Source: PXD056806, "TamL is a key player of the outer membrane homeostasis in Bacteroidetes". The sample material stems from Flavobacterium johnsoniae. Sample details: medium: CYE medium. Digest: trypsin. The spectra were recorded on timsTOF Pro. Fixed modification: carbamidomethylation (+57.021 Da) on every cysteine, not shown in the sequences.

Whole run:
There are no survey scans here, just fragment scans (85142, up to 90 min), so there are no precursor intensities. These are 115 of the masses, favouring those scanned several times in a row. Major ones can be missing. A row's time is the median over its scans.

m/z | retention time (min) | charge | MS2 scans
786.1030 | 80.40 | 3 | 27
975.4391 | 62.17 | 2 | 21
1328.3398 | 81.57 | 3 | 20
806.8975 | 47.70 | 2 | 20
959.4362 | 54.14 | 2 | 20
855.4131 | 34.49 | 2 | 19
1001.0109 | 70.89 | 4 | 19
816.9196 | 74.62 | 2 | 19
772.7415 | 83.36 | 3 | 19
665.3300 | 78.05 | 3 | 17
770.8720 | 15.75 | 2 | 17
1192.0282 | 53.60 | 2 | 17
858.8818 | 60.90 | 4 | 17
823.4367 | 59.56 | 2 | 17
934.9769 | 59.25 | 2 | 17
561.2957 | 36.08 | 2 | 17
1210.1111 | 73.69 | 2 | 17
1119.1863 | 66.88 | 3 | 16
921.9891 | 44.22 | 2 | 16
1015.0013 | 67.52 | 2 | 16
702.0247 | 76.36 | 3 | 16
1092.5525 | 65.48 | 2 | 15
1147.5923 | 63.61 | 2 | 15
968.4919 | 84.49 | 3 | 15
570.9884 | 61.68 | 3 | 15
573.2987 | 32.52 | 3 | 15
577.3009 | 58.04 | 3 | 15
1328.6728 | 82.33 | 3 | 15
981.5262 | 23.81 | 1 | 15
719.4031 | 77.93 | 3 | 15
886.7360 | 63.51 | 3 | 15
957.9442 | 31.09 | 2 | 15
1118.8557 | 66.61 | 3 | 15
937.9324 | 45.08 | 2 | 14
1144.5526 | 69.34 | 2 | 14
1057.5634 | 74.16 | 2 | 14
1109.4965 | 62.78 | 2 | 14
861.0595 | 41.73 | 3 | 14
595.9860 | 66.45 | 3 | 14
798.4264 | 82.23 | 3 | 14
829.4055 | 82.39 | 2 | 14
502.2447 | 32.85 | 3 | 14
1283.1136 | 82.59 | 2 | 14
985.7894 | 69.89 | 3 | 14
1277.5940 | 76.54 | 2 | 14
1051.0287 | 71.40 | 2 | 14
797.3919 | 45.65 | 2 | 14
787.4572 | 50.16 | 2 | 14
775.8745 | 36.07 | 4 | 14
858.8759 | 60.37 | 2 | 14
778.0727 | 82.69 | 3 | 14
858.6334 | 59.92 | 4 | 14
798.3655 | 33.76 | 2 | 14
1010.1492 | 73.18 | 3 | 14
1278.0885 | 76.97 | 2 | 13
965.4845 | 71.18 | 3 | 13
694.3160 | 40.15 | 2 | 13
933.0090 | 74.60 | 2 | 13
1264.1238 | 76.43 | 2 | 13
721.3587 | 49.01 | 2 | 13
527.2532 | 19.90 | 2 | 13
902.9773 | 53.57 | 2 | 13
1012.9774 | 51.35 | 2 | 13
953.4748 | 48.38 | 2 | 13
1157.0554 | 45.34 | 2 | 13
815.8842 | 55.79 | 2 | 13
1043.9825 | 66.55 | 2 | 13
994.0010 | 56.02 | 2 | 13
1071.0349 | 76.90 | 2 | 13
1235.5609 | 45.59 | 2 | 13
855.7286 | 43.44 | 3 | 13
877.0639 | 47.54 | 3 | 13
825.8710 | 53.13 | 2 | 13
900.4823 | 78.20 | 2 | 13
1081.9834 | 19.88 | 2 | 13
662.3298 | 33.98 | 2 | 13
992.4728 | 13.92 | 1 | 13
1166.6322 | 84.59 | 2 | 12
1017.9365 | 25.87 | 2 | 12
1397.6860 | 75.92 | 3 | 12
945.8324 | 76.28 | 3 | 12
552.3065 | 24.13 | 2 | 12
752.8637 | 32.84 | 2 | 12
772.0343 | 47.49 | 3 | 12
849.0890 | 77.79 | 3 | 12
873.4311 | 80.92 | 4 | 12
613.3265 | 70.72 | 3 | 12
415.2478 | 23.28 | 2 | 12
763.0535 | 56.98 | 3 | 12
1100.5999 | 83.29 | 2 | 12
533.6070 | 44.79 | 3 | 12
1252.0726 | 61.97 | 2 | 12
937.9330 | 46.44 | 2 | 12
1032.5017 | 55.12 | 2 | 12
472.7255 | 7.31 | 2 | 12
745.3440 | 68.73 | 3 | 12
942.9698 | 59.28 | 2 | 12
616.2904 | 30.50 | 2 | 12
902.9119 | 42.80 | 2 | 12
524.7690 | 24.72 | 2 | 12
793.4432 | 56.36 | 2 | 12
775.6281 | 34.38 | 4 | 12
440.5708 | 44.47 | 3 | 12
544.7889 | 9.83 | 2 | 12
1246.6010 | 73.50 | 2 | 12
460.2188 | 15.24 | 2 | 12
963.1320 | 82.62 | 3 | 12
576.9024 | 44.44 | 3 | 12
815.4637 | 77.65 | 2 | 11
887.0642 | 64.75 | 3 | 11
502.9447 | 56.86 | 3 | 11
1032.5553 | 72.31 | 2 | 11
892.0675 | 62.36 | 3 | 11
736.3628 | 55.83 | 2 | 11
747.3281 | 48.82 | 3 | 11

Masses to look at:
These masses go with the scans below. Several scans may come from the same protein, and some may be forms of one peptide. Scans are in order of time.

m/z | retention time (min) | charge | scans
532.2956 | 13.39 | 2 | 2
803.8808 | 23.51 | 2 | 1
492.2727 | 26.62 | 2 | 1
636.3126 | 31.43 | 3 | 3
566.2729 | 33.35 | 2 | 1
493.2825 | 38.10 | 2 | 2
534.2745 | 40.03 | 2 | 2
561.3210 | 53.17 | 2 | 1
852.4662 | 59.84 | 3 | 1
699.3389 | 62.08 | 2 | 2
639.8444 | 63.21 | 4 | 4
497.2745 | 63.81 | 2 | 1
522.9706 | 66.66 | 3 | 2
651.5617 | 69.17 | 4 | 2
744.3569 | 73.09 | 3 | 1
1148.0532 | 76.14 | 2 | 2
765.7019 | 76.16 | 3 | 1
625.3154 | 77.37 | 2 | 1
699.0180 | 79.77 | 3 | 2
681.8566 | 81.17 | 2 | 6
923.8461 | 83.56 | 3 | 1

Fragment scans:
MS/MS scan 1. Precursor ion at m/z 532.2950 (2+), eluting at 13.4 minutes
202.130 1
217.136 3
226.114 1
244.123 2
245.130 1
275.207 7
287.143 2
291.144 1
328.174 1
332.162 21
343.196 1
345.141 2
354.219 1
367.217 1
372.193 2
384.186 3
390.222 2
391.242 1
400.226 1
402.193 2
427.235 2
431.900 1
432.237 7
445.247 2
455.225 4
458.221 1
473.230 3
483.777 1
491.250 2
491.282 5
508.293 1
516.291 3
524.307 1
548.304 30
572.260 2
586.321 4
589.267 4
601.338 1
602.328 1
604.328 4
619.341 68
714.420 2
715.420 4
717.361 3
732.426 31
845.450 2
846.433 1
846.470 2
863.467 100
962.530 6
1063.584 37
Putative peptide: TVMIAGTDKK
Chance of being right: 99%
From: Metallophosphoesterase (Fjoh_4929, A5FA43)
Labelled peaks:
- internal MI-CO, 217.136
- internal MI, 245.130
- y2, 275.207
- b3, 332.162
- internal IAGT, 343.196
- internal AGTD, 345.141
- b4-H2O, 427.235
- y8++, 432.237
- b4, 445.247
- y4, 491.282
- b5, 516.291
- y5, 548.304
- y6-H2O, 601.338
- y6, 619.341
- y7-H2O, 714.420
- y7, 732.426
- y8-H2O, 845.450
- y8-NH3, 846.433
- y8, 863.467
- y9, 962.530
- precursor, 1063.584

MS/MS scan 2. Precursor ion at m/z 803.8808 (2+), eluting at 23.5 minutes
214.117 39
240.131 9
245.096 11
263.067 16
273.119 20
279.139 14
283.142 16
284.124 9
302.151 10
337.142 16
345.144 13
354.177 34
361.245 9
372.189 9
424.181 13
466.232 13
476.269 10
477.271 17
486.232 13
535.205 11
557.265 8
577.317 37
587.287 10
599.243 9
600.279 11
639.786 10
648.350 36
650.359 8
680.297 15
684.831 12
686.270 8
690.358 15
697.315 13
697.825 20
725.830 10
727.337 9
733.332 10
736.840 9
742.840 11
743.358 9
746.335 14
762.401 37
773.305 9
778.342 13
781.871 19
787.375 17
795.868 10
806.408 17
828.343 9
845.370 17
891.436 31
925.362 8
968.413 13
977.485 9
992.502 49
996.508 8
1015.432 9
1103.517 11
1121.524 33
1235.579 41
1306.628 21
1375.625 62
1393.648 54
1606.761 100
Putative peptide: NVSANETENATDTIK
Chance of being right: 99%
From: Metallophosphoesterase (Fjoh_4929, A5FA43)
Labelled peaks:
- b2, 214.117
- internal SAN, 273.119
- b3-H2O, 283.142
- b3-NH3, 284.124
- internal NET, 345.144
- b4-H2O, 354.177
- y3, 361.245
- b4, 372.189
- y4, 476.269
- b5, 486.232
- y5, 577.317
- y6, 648.350
- y13++, 697.315
- y7, 762.401
- b8-NH3, 828.343
- b8, 845.370
- y8, 891.436
- y9, 992.502
- y10-H2O, 1103.517
- y10, 1121.524
- y11, 1235.579
- y12, 1306.628
- y13-H2O, 1375.625
- y13, 1393.648
- precursor, 1606.761

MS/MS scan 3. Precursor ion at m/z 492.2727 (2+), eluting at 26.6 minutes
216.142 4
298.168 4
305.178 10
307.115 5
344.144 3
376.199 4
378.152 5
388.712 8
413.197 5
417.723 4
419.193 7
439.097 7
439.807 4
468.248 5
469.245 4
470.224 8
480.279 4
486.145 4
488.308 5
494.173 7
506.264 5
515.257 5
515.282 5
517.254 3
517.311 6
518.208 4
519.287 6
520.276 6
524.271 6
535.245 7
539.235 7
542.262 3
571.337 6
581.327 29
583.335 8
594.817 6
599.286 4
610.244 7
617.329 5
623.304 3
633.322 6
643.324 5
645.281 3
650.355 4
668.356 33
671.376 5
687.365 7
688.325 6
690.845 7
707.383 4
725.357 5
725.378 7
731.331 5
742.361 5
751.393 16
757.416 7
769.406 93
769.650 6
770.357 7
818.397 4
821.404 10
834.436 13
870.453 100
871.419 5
Putative peptide: ITTSIYSAK
Chance of being right: 99%
From: Metallophosphoesterase (Fjoh_4929, A5FA43)
Labelled peaks:
- y3, 305.178
- y7-H2O++, 376.199
- y4, 468.248
- y5, 581.327
- y6-H2O, 650.355
- y6, 668.356
- y7-H2O, 751.393
- y7, 769.406
- y8, 870.453

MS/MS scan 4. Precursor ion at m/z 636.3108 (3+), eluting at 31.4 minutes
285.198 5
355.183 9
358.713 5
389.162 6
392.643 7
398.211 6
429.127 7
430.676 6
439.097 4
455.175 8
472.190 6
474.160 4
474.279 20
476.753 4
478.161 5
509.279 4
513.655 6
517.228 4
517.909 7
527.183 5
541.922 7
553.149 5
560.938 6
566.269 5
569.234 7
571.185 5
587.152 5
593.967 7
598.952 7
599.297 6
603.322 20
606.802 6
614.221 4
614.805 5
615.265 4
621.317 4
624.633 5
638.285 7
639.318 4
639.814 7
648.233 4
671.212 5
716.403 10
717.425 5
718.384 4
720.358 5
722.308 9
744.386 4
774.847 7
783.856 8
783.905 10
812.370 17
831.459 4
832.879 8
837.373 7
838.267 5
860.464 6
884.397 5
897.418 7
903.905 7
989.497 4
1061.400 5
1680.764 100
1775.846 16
Putative peptide: LIGGQNNDTYN(deam)IENGRK
Chance of being right: 30%
Alternative assignments: LIGGQNN(deam)DTYNIENGRK, 25%; LIGGQN(deam)NDTYNIENGRK, 20%; LIGGQ(deam)NNDTYNIENGRK, 15%
The peaks do not settle the modification site.
From: Metallophosphoesterase (Fjoh_4929, A5FA43)
Labelled peaks, taking the likeliest candidate:
- y6++, 358.713
- y4, 474.279
- y5, 603.322
- y6, 716.403
- y13-H2O++, 774.847
- y13++, 783.856
- y14++, 812.370
- y16++, 897.418
- y15, 1680.764
- y16-H2O, 1775.846

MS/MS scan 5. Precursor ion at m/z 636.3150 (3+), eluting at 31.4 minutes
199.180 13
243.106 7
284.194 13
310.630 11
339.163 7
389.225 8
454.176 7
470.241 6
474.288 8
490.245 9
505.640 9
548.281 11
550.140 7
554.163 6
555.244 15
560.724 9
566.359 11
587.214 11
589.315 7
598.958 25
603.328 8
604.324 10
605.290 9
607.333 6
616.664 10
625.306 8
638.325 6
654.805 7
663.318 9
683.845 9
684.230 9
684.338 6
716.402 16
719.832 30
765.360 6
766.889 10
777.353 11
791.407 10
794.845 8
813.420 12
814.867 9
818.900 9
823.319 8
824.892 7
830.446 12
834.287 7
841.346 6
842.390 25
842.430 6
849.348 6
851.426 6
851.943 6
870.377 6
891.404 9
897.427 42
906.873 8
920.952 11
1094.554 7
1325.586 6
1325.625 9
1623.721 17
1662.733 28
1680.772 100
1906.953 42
Putative peptide: LIGGQNN(deam)DTYNIENGRK
Chance of being right: 55%
Alternative assignments: LIGGQN(deam)NDTYNIENGRK, 45%
The peaks do not settle the modification site.
From: Metallophosphoesterase (Fjoh_4929, A5FA43)
Labelled peaks, taking the likeliest candidate:
- a2, 199.180
- internal GGQ, 243.106
- b3, 284.194
- y4, 474.288
- y5, 603.328
- y10++, 605.290
- y6, 716.402
- y12++, 719.832
- y7-NH3, 813.420
- y7, 830.446
- y16++, 897.427
- y9, 1094.554
- y14, 1623.721
- y15-H2O, 1662.733
- y15, 1680.772

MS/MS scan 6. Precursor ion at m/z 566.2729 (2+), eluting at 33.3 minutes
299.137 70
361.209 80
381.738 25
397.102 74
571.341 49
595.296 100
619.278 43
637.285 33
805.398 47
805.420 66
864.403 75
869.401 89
Putative peptide: YYSM(ox)PIDVK
Chance of being right: 90%
From: Metallophosphoesterase (Fjoh_4929, A5FA43)
Labelled peaks:
- a2, 299.137
- y3, 361.209
- y5, 571.341
- y7, 805.420

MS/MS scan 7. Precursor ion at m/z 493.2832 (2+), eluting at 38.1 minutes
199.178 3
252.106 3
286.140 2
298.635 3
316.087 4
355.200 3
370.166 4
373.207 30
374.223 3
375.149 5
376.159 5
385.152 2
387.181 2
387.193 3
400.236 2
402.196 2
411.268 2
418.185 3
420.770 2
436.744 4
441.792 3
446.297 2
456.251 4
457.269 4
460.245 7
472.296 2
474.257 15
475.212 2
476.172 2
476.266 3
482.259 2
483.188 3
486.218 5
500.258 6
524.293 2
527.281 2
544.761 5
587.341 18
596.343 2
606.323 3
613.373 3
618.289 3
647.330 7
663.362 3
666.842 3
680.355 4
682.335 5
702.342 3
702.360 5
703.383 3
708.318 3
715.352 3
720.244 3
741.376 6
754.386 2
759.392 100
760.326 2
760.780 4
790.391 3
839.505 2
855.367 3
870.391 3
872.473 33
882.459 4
Putative peptide: ILGDITPEK
Chance of being right: 99%
From: GMP synthase [glutamine-hydrolyzing] (guaA, A5FHB4)
Labelled peaks:
- a2, 199.178
- internal LGD, 286.140
- y3-H2O, 355.200
- y3, 373.207
- y8++, 436.744
- y4-H2O, 456.251
- y4, 474.257
- y5, 587.341
- y6, 702.360
- y7-H2O, 741.376
- y7, 759.392
- y8, 872.473

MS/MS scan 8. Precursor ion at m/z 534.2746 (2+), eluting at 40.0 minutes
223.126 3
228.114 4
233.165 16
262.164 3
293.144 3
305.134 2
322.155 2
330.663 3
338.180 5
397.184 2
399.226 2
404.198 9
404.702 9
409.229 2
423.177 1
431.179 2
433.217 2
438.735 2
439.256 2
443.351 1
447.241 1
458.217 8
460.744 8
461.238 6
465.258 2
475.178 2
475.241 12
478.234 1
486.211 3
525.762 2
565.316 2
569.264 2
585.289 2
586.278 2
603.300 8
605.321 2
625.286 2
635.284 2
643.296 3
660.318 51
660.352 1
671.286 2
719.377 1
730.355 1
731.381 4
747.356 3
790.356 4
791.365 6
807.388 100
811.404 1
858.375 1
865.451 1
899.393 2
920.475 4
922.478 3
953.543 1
Putative peptide: FLFGQHYR
Chance of being right: 99%
From: Metallophosphoesterase (Fjoh_4929, A5FA43)
Labelled peaks:
- a2, 233.165
- y5-NH3++, 322.155
- y5++, 330.663
- y2, 338.180
- y6++, 404.198
- y6++ 13C, 404.702
- b4-H2O, 447.241
- y3-NH3, 458.217
- y7++, 460.744
- b4, 465.258
- y3, 475.241
- internal GQHY, 486.211
- precursor-NH3++, 525.762
- y4-H2O, 585.289
- y4-NH3, 586.278
- y4, 603.300
- y5-NH3, 643.296
- y5, 660.318
- b6, 730.355
- y6-NH3, 790.356
- y6, 807.388
- y7, 920.475

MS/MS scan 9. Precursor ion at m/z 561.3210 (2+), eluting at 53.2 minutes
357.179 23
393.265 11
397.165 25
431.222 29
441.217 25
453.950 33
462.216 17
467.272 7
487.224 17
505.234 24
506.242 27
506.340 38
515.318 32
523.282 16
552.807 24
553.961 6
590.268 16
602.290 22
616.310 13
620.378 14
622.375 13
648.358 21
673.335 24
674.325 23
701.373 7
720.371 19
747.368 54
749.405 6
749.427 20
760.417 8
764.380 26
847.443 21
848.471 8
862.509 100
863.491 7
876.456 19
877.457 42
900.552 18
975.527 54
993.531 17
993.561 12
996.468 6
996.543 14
Putative peptide: KMLENFLVK
Chance of being right: 99%
From: GMP synthase [glutamine-hydrolyzing] (guaA, A5FHB4)
Labelled peaks:
- internal LEN, 357.179
- y4, 506.340
- precursor-NH3++, 552.807
- b5, 616.310
- y5, 620.378
- y6, 749.427
- a7, 848.471
- y7, 862.509
- b7, 876.456
- b8, 975.527
- y8, 993.531

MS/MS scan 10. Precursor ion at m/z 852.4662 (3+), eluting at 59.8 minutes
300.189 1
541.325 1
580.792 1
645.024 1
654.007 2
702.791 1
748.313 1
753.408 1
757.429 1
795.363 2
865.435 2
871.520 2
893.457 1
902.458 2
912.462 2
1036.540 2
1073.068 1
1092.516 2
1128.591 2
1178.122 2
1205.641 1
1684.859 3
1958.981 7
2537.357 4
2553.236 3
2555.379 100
Putative peptide: TVVLAIHHPLLSNGTHGGQFSLEK
Chance of being right: 90%
From: Metallophosphoesterase (Fjoh_4929, A5FA43)
Labelled peaks:
- b3, 300.189
- b10++, 541.325
- y11++, 580.792
- y8, 865.435
- b8, 871.520
- y17-H2O++, 902.458
- y19++, 1036.540
- y21++, 1128.591
- y22++, 1178.122
- y16, 1684.859
- y18, 1958.981

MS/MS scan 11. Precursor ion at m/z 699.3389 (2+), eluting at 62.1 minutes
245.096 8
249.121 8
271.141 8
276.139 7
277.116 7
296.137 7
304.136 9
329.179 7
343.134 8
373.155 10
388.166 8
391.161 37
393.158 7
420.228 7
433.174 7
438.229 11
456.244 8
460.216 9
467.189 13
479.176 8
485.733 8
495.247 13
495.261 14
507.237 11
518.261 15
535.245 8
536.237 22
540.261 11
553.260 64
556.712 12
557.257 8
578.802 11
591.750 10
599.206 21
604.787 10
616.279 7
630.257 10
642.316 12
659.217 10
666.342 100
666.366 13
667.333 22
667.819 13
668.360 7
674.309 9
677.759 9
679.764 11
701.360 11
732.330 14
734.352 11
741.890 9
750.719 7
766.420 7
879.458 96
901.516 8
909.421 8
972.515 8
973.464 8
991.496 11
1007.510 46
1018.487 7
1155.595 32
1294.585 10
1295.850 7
Putative peptide: NEFQNVLDQYK
Chance of being right: 99%
From: GMP synthase [glutamine-hydrolyzing] (guaA, A5FHB4)
Labelled peaks:
- internal EF-CO, 249.121
- internal EF, 277.116
- b3-H2O, 373.155
- b3, 391.161
- y3, 438.229
- internal VLDQ, 456.244
- y8-H2O++, 495.261
- y4-H2O, 535.245
- y4-NH3, 536.237
- y4, 553.260
- y10++, 642.316
- y5, 666.342
- b6, 732.330
- y7, 879.458
- y8, 1007.510

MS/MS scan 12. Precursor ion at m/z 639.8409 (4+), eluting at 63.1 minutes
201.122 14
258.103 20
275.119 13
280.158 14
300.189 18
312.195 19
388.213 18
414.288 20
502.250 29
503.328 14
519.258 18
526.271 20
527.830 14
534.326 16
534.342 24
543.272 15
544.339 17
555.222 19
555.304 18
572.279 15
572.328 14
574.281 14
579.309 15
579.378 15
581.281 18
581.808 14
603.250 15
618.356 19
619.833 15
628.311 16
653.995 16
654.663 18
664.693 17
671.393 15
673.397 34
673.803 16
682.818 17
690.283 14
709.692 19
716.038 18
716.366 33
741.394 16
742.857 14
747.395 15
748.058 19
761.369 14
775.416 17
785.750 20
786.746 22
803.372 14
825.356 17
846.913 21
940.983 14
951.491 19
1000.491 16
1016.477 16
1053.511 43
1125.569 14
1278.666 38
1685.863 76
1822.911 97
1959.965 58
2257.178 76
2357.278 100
Putative peptide: no peptide assigned

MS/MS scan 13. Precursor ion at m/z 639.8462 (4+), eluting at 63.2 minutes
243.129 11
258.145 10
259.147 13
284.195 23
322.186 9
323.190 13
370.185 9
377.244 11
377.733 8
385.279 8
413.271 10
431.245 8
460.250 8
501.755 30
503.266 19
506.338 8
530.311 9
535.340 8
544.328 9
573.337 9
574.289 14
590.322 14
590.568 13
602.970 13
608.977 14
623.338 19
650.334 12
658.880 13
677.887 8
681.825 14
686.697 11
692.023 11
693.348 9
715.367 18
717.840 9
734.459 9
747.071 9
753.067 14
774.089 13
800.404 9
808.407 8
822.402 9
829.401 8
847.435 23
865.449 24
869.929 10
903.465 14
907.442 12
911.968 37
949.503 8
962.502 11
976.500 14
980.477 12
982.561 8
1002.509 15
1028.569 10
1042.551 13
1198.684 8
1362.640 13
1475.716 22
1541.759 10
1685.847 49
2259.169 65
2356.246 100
Putative peptide: TVVLAIHHPLLSN(deam)GTHGGQFSLEK
Chance of being right: 95%
From: Metallophosphoesterase (Fjoh_4929, A5FA43)
Labelled peaks:
- y2-H2O, 258.145
- internal VLA, 284.195
- internal AIH, 322.186
- a4, 385.279
- b4, 413.271
- y9++, 501.755
- y5, 623.338
- y13++, 681.825
- y20+++, 715.367
- b7, 734.459
- y21+++, 753.067
- y7, 808.407
- y8-H2O, 847.435
- y8, 865.449
- y17++, 911.968
- y18++, 980.477
- y9, 1002.509
- y13, 1362.640
- y14, 1475.716
- y16, 1685.847
- y22, 2356.246

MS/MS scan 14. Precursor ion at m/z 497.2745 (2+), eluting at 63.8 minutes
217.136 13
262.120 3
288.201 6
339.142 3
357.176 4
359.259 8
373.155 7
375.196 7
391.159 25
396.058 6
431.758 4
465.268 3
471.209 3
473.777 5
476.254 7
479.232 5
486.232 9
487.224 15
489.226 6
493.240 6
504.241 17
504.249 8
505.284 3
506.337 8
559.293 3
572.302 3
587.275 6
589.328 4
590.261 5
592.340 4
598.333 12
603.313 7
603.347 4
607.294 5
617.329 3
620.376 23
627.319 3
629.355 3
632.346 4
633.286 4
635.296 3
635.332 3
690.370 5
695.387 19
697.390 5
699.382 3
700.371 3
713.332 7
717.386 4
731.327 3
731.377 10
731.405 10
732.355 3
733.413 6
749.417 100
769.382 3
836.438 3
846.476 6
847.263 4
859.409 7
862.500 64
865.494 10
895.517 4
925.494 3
Compared with scan 9, the neutral mass is about 128.09 Da lighter. Shared peaks include that scan's y4, y5, y6 and y7.
Putative peptide: MLENFLVK
Chance of being right: 99%
From: GMP synthase [glutamine-hydrolyzing] (guaA, A5FHB4)
Labelled peaks:
- a2, 217.136
- internal NF, 262.120
- internal LEN, 357.176
- y3, 359.259
- internal ENF, 391.159
- y7++, 431.758
- internal LENF, 504.241
- y4, 506.337
- y5-NH3, 603.347
- a5, 607.294
- y5, 620.376
- b5, 635.296
- y6-H2O, 731.405
- y6, 749.417
- y7, 862.500

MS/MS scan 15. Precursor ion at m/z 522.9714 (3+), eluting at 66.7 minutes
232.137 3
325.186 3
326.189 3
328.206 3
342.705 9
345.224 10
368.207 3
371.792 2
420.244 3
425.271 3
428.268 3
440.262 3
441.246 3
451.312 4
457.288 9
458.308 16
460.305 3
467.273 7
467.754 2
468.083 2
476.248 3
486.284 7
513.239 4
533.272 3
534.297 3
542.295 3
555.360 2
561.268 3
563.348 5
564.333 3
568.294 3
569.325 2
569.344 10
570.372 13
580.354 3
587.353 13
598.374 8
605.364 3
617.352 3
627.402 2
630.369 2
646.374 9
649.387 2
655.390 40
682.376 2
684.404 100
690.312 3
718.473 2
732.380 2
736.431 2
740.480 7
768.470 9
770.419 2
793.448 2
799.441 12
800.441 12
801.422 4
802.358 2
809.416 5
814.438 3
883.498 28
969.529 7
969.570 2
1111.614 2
Putative peptide: RVGATLGIDPELLGR
Chance of being right: 99%
From: GMP synthase [glutamine-hydrolyzing] (guaA, A5FHB4)
Labelled peaks:
- y2, 232.137
- y6++, 342.705
- y3, 345.224
- y4, 458.308
- b5-H2O, 467.273
- y5-H2O, 569.344
- a6, 570.372
- b6-H2O, 580.354
- y5, 587.353
- b6, 598.374
- b7, 655.390
- y6, 684.404
- a8, 740.480
- b8, 768.470
- y7, 799.441
- y7 13C, 800.441
- b9, 883.498
- y9, 969.529

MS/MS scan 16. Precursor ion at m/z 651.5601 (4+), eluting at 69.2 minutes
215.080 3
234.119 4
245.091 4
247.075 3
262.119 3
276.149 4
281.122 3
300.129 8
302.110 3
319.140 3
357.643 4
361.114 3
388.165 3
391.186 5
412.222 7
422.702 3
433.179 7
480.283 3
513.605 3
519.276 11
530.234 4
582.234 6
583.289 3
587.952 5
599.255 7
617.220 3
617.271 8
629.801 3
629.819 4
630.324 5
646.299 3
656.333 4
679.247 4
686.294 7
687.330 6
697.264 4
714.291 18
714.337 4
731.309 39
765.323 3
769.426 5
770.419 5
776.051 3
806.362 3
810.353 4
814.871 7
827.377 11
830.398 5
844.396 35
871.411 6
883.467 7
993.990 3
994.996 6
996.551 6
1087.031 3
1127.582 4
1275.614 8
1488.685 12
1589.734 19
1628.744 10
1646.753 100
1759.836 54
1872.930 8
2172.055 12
Putative peptide: NFGNPSNIIGTDDMMLNLHKDEK
Chance of being right: 99%
From: Metallophosphoesterase (Fjoh_4929, A5FA43)
Labelled peaks:
- b2-NH3, 245.091
- internal DM, 247.075
- b2, 262.119
- b3-NH3, 302.110
- b3, 319.140
- y3, 391.186
- internal PSNI, 412.222
- b4, 433.179
- y4, 519.276
- b5, 530.234
- b6-H2O, 599.255
- b6, 617.271
- y10++, 629.819
- y10++ 13C, 630.324
- y5, 656.333
- y11++, 687.330
- b7-NH3, 714.291
- b7, 731.309
- y6, 769.426
- y14-H2O++, 814.871
- b8-NH3, 827.377
- y22+++, 830.398
- b8, 844.396
- y15-H2O++, 871.411
- y7, 883.467
- y17++, 993.990
- y8, 996.551
- y9, 1127.582
- y12, 1488.685
- y13, 1589.734
- y14-H2O, 1628.744
- y14, 1646.753
- y15, 1759.836
- y16, 1872.930

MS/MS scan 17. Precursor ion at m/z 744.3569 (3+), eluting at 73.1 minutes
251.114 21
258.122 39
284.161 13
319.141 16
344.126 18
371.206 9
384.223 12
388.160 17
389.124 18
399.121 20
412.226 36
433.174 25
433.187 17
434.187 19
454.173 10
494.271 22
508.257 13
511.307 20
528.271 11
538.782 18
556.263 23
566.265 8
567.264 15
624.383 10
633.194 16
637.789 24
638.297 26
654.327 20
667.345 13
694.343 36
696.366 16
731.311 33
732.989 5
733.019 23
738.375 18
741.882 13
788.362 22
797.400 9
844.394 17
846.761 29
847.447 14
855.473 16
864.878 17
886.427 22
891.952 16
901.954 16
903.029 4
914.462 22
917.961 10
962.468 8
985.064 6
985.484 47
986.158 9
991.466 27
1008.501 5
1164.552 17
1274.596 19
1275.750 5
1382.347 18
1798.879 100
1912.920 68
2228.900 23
Relative to scan 16, the neutral mass is about 372.16 Da lighter. Recurring here: scan 16's b3, b4, b7 and b8. Shifted by that mass: that scan's y7 to 511.307 (y4 here), y8 to 624.383 (y5 here), y14 to 1274.596 (y11 here).
Putative peptide: NFGNPSNIIGTDDMMLNLHK
Chance of being right: 90%
From: Metallophosphoesterase (Fjoh_4929, A5FA43)
Labelled peaks:
- b3, 319.141
- b4, 433.187
- y4-NH3, 494.271
- y4, 511.307
- y5, 624.383
- y11++, 637.789
- y12++, 694.343
- b7, 731.311
- y13-H2O++, 741.882
- b8, 844.394
- y18++, 985.484
- y11, 1274.596
- y16, 1798.879
- y17, 1912.920

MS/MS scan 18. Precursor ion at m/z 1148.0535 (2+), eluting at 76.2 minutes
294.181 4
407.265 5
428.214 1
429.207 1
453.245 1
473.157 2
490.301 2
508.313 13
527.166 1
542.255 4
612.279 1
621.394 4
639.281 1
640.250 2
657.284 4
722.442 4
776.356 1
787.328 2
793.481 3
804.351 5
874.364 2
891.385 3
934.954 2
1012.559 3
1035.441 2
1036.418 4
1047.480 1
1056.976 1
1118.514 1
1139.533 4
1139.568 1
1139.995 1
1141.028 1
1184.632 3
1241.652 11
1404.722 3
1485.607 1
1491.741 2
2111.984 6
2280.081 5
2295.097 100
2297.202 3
Putative peptide: AINENDFSYGGNGYATLTLFK
Chance of being right: 99%
From: Metallophosphoesterase (Fjoh_4929, A5FA43)
Labelled peaks:
- y2, 294.181
- y3, 407.265
- b4, 428.214
- y4-H2O, 490.301
- y4, 508.313
- b5, 542.255
- y5, 621.394
- b6, 657.284
- y6, 722.442
- a7, 776.356
- b7-NH3, 787.328
- y7, 793.481
- b7, 804.351
- b8-NH3, 874.364
- b8, 891.385
- y19-NH3++, 1047.480
- precursor-NH3++, 1139.533
- y11, 1184.632
- y12, 1241.652
- y13, 1404.722
- y14, 1491.741
- precursor, 2295.097

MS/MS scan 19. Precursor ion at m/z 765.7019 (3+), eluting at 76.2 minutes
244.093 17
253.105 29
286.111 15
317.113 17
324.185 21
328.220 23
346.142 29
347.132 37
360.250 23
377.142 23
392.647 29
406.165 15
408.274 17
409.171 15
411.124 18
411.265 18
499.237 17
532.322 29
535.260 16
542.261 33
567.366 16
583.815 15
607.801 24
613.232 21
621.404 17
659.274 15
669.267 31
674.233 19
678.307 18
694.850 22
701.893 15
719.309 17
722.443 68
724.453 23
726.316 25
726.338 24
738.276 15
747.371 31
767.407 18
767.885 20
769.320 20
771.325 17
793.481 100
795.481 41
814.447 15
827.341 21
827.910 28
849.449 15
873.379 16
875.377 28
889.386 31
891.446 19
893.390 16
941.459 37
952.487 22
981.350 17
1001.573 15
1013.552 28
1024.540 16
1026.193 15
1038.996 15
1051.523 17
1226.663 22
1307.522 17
Same neutral mass as scan 18, in a different charge state and at about the same time. The peaks in common include scan 18's b5, y5, y6 and y7.
Putative peptide: AINENDFSYGGNGYATLTLFK
Chance of being right: 90%
From: Metallophosphoesterase (Fjoh_4929, A5FA43)
Labelled peaks:
- b5, 542.261
- y11-H2O++, 583.815
- y5, 621.404
- y6, 722.443
- y7, 793.481
- b8-H2O, 873.379
- y9, 1013.552

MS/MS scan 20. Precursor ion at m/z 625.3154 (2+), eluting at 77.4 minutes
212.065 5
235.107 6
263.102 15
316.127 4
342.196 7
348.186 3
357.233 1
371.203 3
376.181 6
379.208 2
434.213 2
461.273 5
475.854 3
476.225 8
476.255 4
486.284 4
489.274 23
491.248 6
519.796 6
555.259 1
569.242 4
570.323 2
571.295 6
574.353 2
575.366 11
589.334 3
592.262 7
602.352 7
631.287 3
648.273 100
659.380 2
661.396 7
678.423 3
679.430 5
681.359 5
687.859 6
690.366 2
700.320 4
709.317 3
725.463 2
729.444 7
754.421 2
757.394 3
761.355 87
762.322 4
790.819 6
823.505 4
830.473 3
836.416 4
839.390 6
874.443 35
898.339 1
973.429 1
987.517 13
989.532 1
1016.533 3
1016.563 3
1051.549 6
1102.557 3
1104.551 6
Putative peptide: FDILIGDWDR
Chance of being right: 99%
From: Metallophosphoesterase (Fjoh_4929, A5FA43)
Labelled peaks:
- a2, 235.107
- b2, 263.102
- y5-NH3++, 316.127
- a3, 348.186
- b3, 376.181
- a4, 461.273
- y3, 476.225
- b4, 489.274
- b5, 602.352
- y5, 648.273
- b6, 659.380
- y6, 761.355
- y7, 874.443
- y8, 987.517
- y9, 1102.557

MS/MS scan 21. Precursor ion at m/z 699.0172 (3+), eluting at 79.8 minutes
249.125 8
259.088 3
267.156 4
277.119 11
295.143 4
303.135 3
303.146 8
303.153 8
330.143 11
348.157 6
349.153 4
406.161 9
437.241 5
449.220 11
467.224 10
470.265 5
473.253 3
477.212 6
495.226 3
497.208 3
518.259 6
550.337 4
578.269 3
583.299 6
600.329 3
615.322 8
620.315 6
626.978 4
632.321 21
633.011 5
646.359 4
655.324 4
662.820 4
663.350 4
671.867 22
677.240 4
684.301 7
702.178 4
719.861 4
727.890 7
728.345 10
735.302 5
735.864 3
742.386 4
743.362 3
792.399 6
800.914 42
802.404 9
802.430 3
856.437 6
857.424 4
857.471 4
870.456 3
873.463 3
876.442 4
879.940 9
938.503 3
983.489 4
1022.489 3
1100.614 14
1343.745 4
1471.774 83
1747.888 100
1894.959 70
Putative peptide: EAFFEELENILNKNQEK
Chance of being right: 99%
From: Metallophosphoesterase (Fjoh_4929, A5FA43)
Labelled peaks:
- internal FE-CO, 249.125
- internal FE, 277.119
- internal FF, 295.143
- b3-H2O, 330.143
- b3, 348.157
- internal FEE, 406.161
- y7++, 437.241
- internal LENI, 470.265
- b4-H2O, 477.212
- b4, 495.226
- y4, 518.259
- y14+++, 583.299
- y10++, 615.322
- y15+++, 632.321
- y5, 646.359
- y11-NH3++, 663.350
- y11++, 671.867
- y12-NH3++, 727.890
- b6-H2O, 735.302
- y6-H2O, 742.386
- y6-NH3, 743.362
- y13-NH3++, 792.399
- y13++, 800.914
- y7-NH3, 856.437
- y7, 873.463
- y16++, 983.489
- y9, 1100.614
- y12, 1471.774
- y14, 1747.888
- y15, 1894.959

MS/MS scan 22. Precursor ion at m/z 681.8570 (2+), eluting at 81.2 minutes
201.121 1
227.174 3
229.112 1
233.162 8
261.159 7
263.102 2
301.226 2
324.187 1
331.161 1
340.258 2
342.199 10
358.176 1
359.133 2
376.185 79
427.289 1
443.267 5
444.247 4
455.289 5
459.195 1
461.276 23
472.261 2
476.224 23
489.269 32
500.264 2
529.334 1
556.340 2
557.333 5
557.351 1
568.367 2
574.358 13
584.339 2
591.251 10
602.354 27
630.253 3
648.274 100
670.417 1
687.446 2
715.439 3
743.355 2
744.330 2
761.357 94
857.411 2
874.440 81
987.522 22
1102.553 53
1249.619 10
Against scan 20, the neutral mass is about 113.08 Da heavier. The peaks in common include that scan's y3, y5, y6, y7, y8 and y9. Shifted by that mass: scan 20's b2 to 376.185 (b3 here), b3 to 489.269 (b4 here), b4 to 602.354 (b5 here), b5 to 715.439 (b6 here).
Putative peptide: LFDILIGDWDR
Chance of being right: 99%
From: Metallophosphoesterase (Fjoh_4929, A5FA43)
Labelled peaks:
- internal IL, 227.174
- a2, 233.162
- b2, 261.159
- internal FD, 263.102
- internal ILI, 340.258
- internal DIL, 342.199
- b3-H2O, 358.176
- internal GDW, 359.133
- b3, 376.185
- internal DILI, 455.289
- y3-NH3, 459.195
- a4, 461.276
- y3, 476.224
- b4, 489.269
- a5, 574.358
- b5-H2O, 584.339
- y4, 591.251
- b5, 602.354
- y5, 648.274
- a6, 687.446
- b6, 715.439
- y6-NH3, 744.330
- y6, 761.357
- y7-NH3, 857.411
- y7, 874.440
- y8, 987.522
- y9, 1102.553
- y10, 1249.619

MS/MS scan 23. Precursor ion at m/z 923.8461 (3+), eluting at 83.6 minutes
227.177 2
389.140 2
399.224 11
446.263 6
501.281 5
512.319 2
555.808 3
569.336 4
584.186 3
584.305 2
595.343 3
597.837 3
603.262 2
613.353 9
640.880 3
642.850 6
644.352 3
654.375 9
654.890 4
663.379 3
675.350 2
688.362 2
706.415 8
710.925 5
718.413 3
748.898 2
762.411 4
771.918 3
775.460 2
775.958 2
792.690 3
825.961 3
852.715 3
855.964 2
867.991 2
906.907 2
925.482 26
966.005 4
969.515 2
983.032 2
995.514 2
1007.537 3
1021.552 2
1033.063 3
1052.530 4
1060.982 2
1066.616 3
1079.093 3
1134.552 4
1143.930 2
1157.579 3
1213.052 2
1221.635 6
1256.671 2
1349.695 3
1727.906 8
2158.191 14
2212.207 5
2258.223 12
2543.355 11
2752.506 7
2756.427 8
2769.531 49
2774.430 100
Putative peptide: ILGDITPEKVQILQDVDSVFIEGLK
Chance of being right: 99%
From: GMP synthase [glutamine-hydrolyzing] (guaA, A5FHB4)
Labelled peaks:
- b2, 227.177
- b4, 399.224
- y4, 446.263
- b6-H2O, 595.343
- b11++, 597.837
- b6, 613.353
- b12++, 654.375
- y12++, 675.350
- y6, 706.415
- b13++, 710.925
- b18++, 983.032
- y9, 1007.537
- y18-H2O++, 1021.552
- b10, 1066.616
- y19++, 1079.093
- y11, 1221.635
- y12, 1349.695
- y20, 2258.223
- y23, 2543.355
- precursor, 2769.531

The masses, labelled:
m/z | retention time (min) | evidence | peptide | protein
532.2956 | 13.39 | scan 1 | TVMIAGTDKK | Metallophosphoesterase (A5FA43)
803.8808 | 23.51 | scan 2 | NVSANETENATDTIK | Metallophosphoesterase (A5FA43)
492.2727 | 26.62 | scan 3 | ITTSIYSAK | Metallophosphoesterase (A5FA43)
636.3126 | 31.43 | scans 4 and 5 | LIGGQNN(deam)DTYNIENGRK (site uncertain) | Metallophosphoesterase (A5FA43)
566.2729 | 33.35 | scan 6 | YYSM(ox)PIDVK | Metallophosphoesterase (A5FA43)
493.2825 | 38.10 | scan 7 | ILGDITPEK | guaA
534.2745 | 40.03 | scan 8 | FLFGQHYR | Metallophosphoesterase (A5FA43)
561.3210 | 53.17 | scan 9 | KMLENFLVK | guaA
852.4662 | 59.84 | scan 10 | TVVLAIHHPLLSNGTHGGQFSLEK | Metallophosphoesterase (A5FA43)
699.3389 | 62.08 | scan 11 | NEFQNVLDQYK | guaA
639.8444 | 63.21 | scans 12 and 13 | TVVLAIHHPLLSN(deam)GTHGGQFSLEK | Metallophosphoesterase (A5FA43)
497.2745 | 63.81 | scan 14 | MLENFLVK | guaA
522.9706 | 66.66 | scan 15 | RVGATLGIDPELLGR | guaA
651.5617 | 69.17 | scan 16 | NFGNPSNIIGTDDMMLNLHKDEK | Metallophosphoesterase (A5FA43)
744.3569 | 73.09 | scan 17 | NFGNPSNIIGTDDMMLNLHK | Metallophosphoesterase (A5FA43)
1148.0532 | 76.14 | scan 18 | AINENDFSYGGNGYATLTLFK | Metallophosphoesterase (A5FA43)
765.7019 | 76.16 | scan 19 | AINENDFSYGGNGYATLTLFK | Metallophosphoesterase (A5FA43)
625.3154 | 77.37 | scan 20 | FDILIGDWDR | Metallophosphoesterase (A5FA43)
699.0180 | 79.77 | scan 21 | EAFFEELENILNKNQEK | Metallophosphoesterase (A5FA43)
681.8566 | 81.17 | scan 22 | LFDILIGDWDR | Metallophosphoesterase (A5FA43)
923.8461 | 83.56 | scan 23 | ILGDITPEKVQILQDVDSVFIEGLK | guaA

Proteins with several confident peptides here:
- Scans 1, 2, 3, 4, 5, 6, 8, 10, 13, 16, 17, 18, 19, 20, 21 and 22: 13 peptides of Metallophosphoesterase (Fjoh_4929, A5FA43). These scans cover residues 39-53, 214-254, 342-362, 406-414, 424-431, 433-441, 579-601, 614-624, 766-775 and 841-857 of its 1243 residues.
- Scans 7, 9, 11, 14, 15 and 23: 6 peptides of GMP synthase [glutamine-hydrolyzing] (guaA, A5FHB4). These scans cover residues 178-186, 254-264, 370-384 and 396-420 of its 509 residues.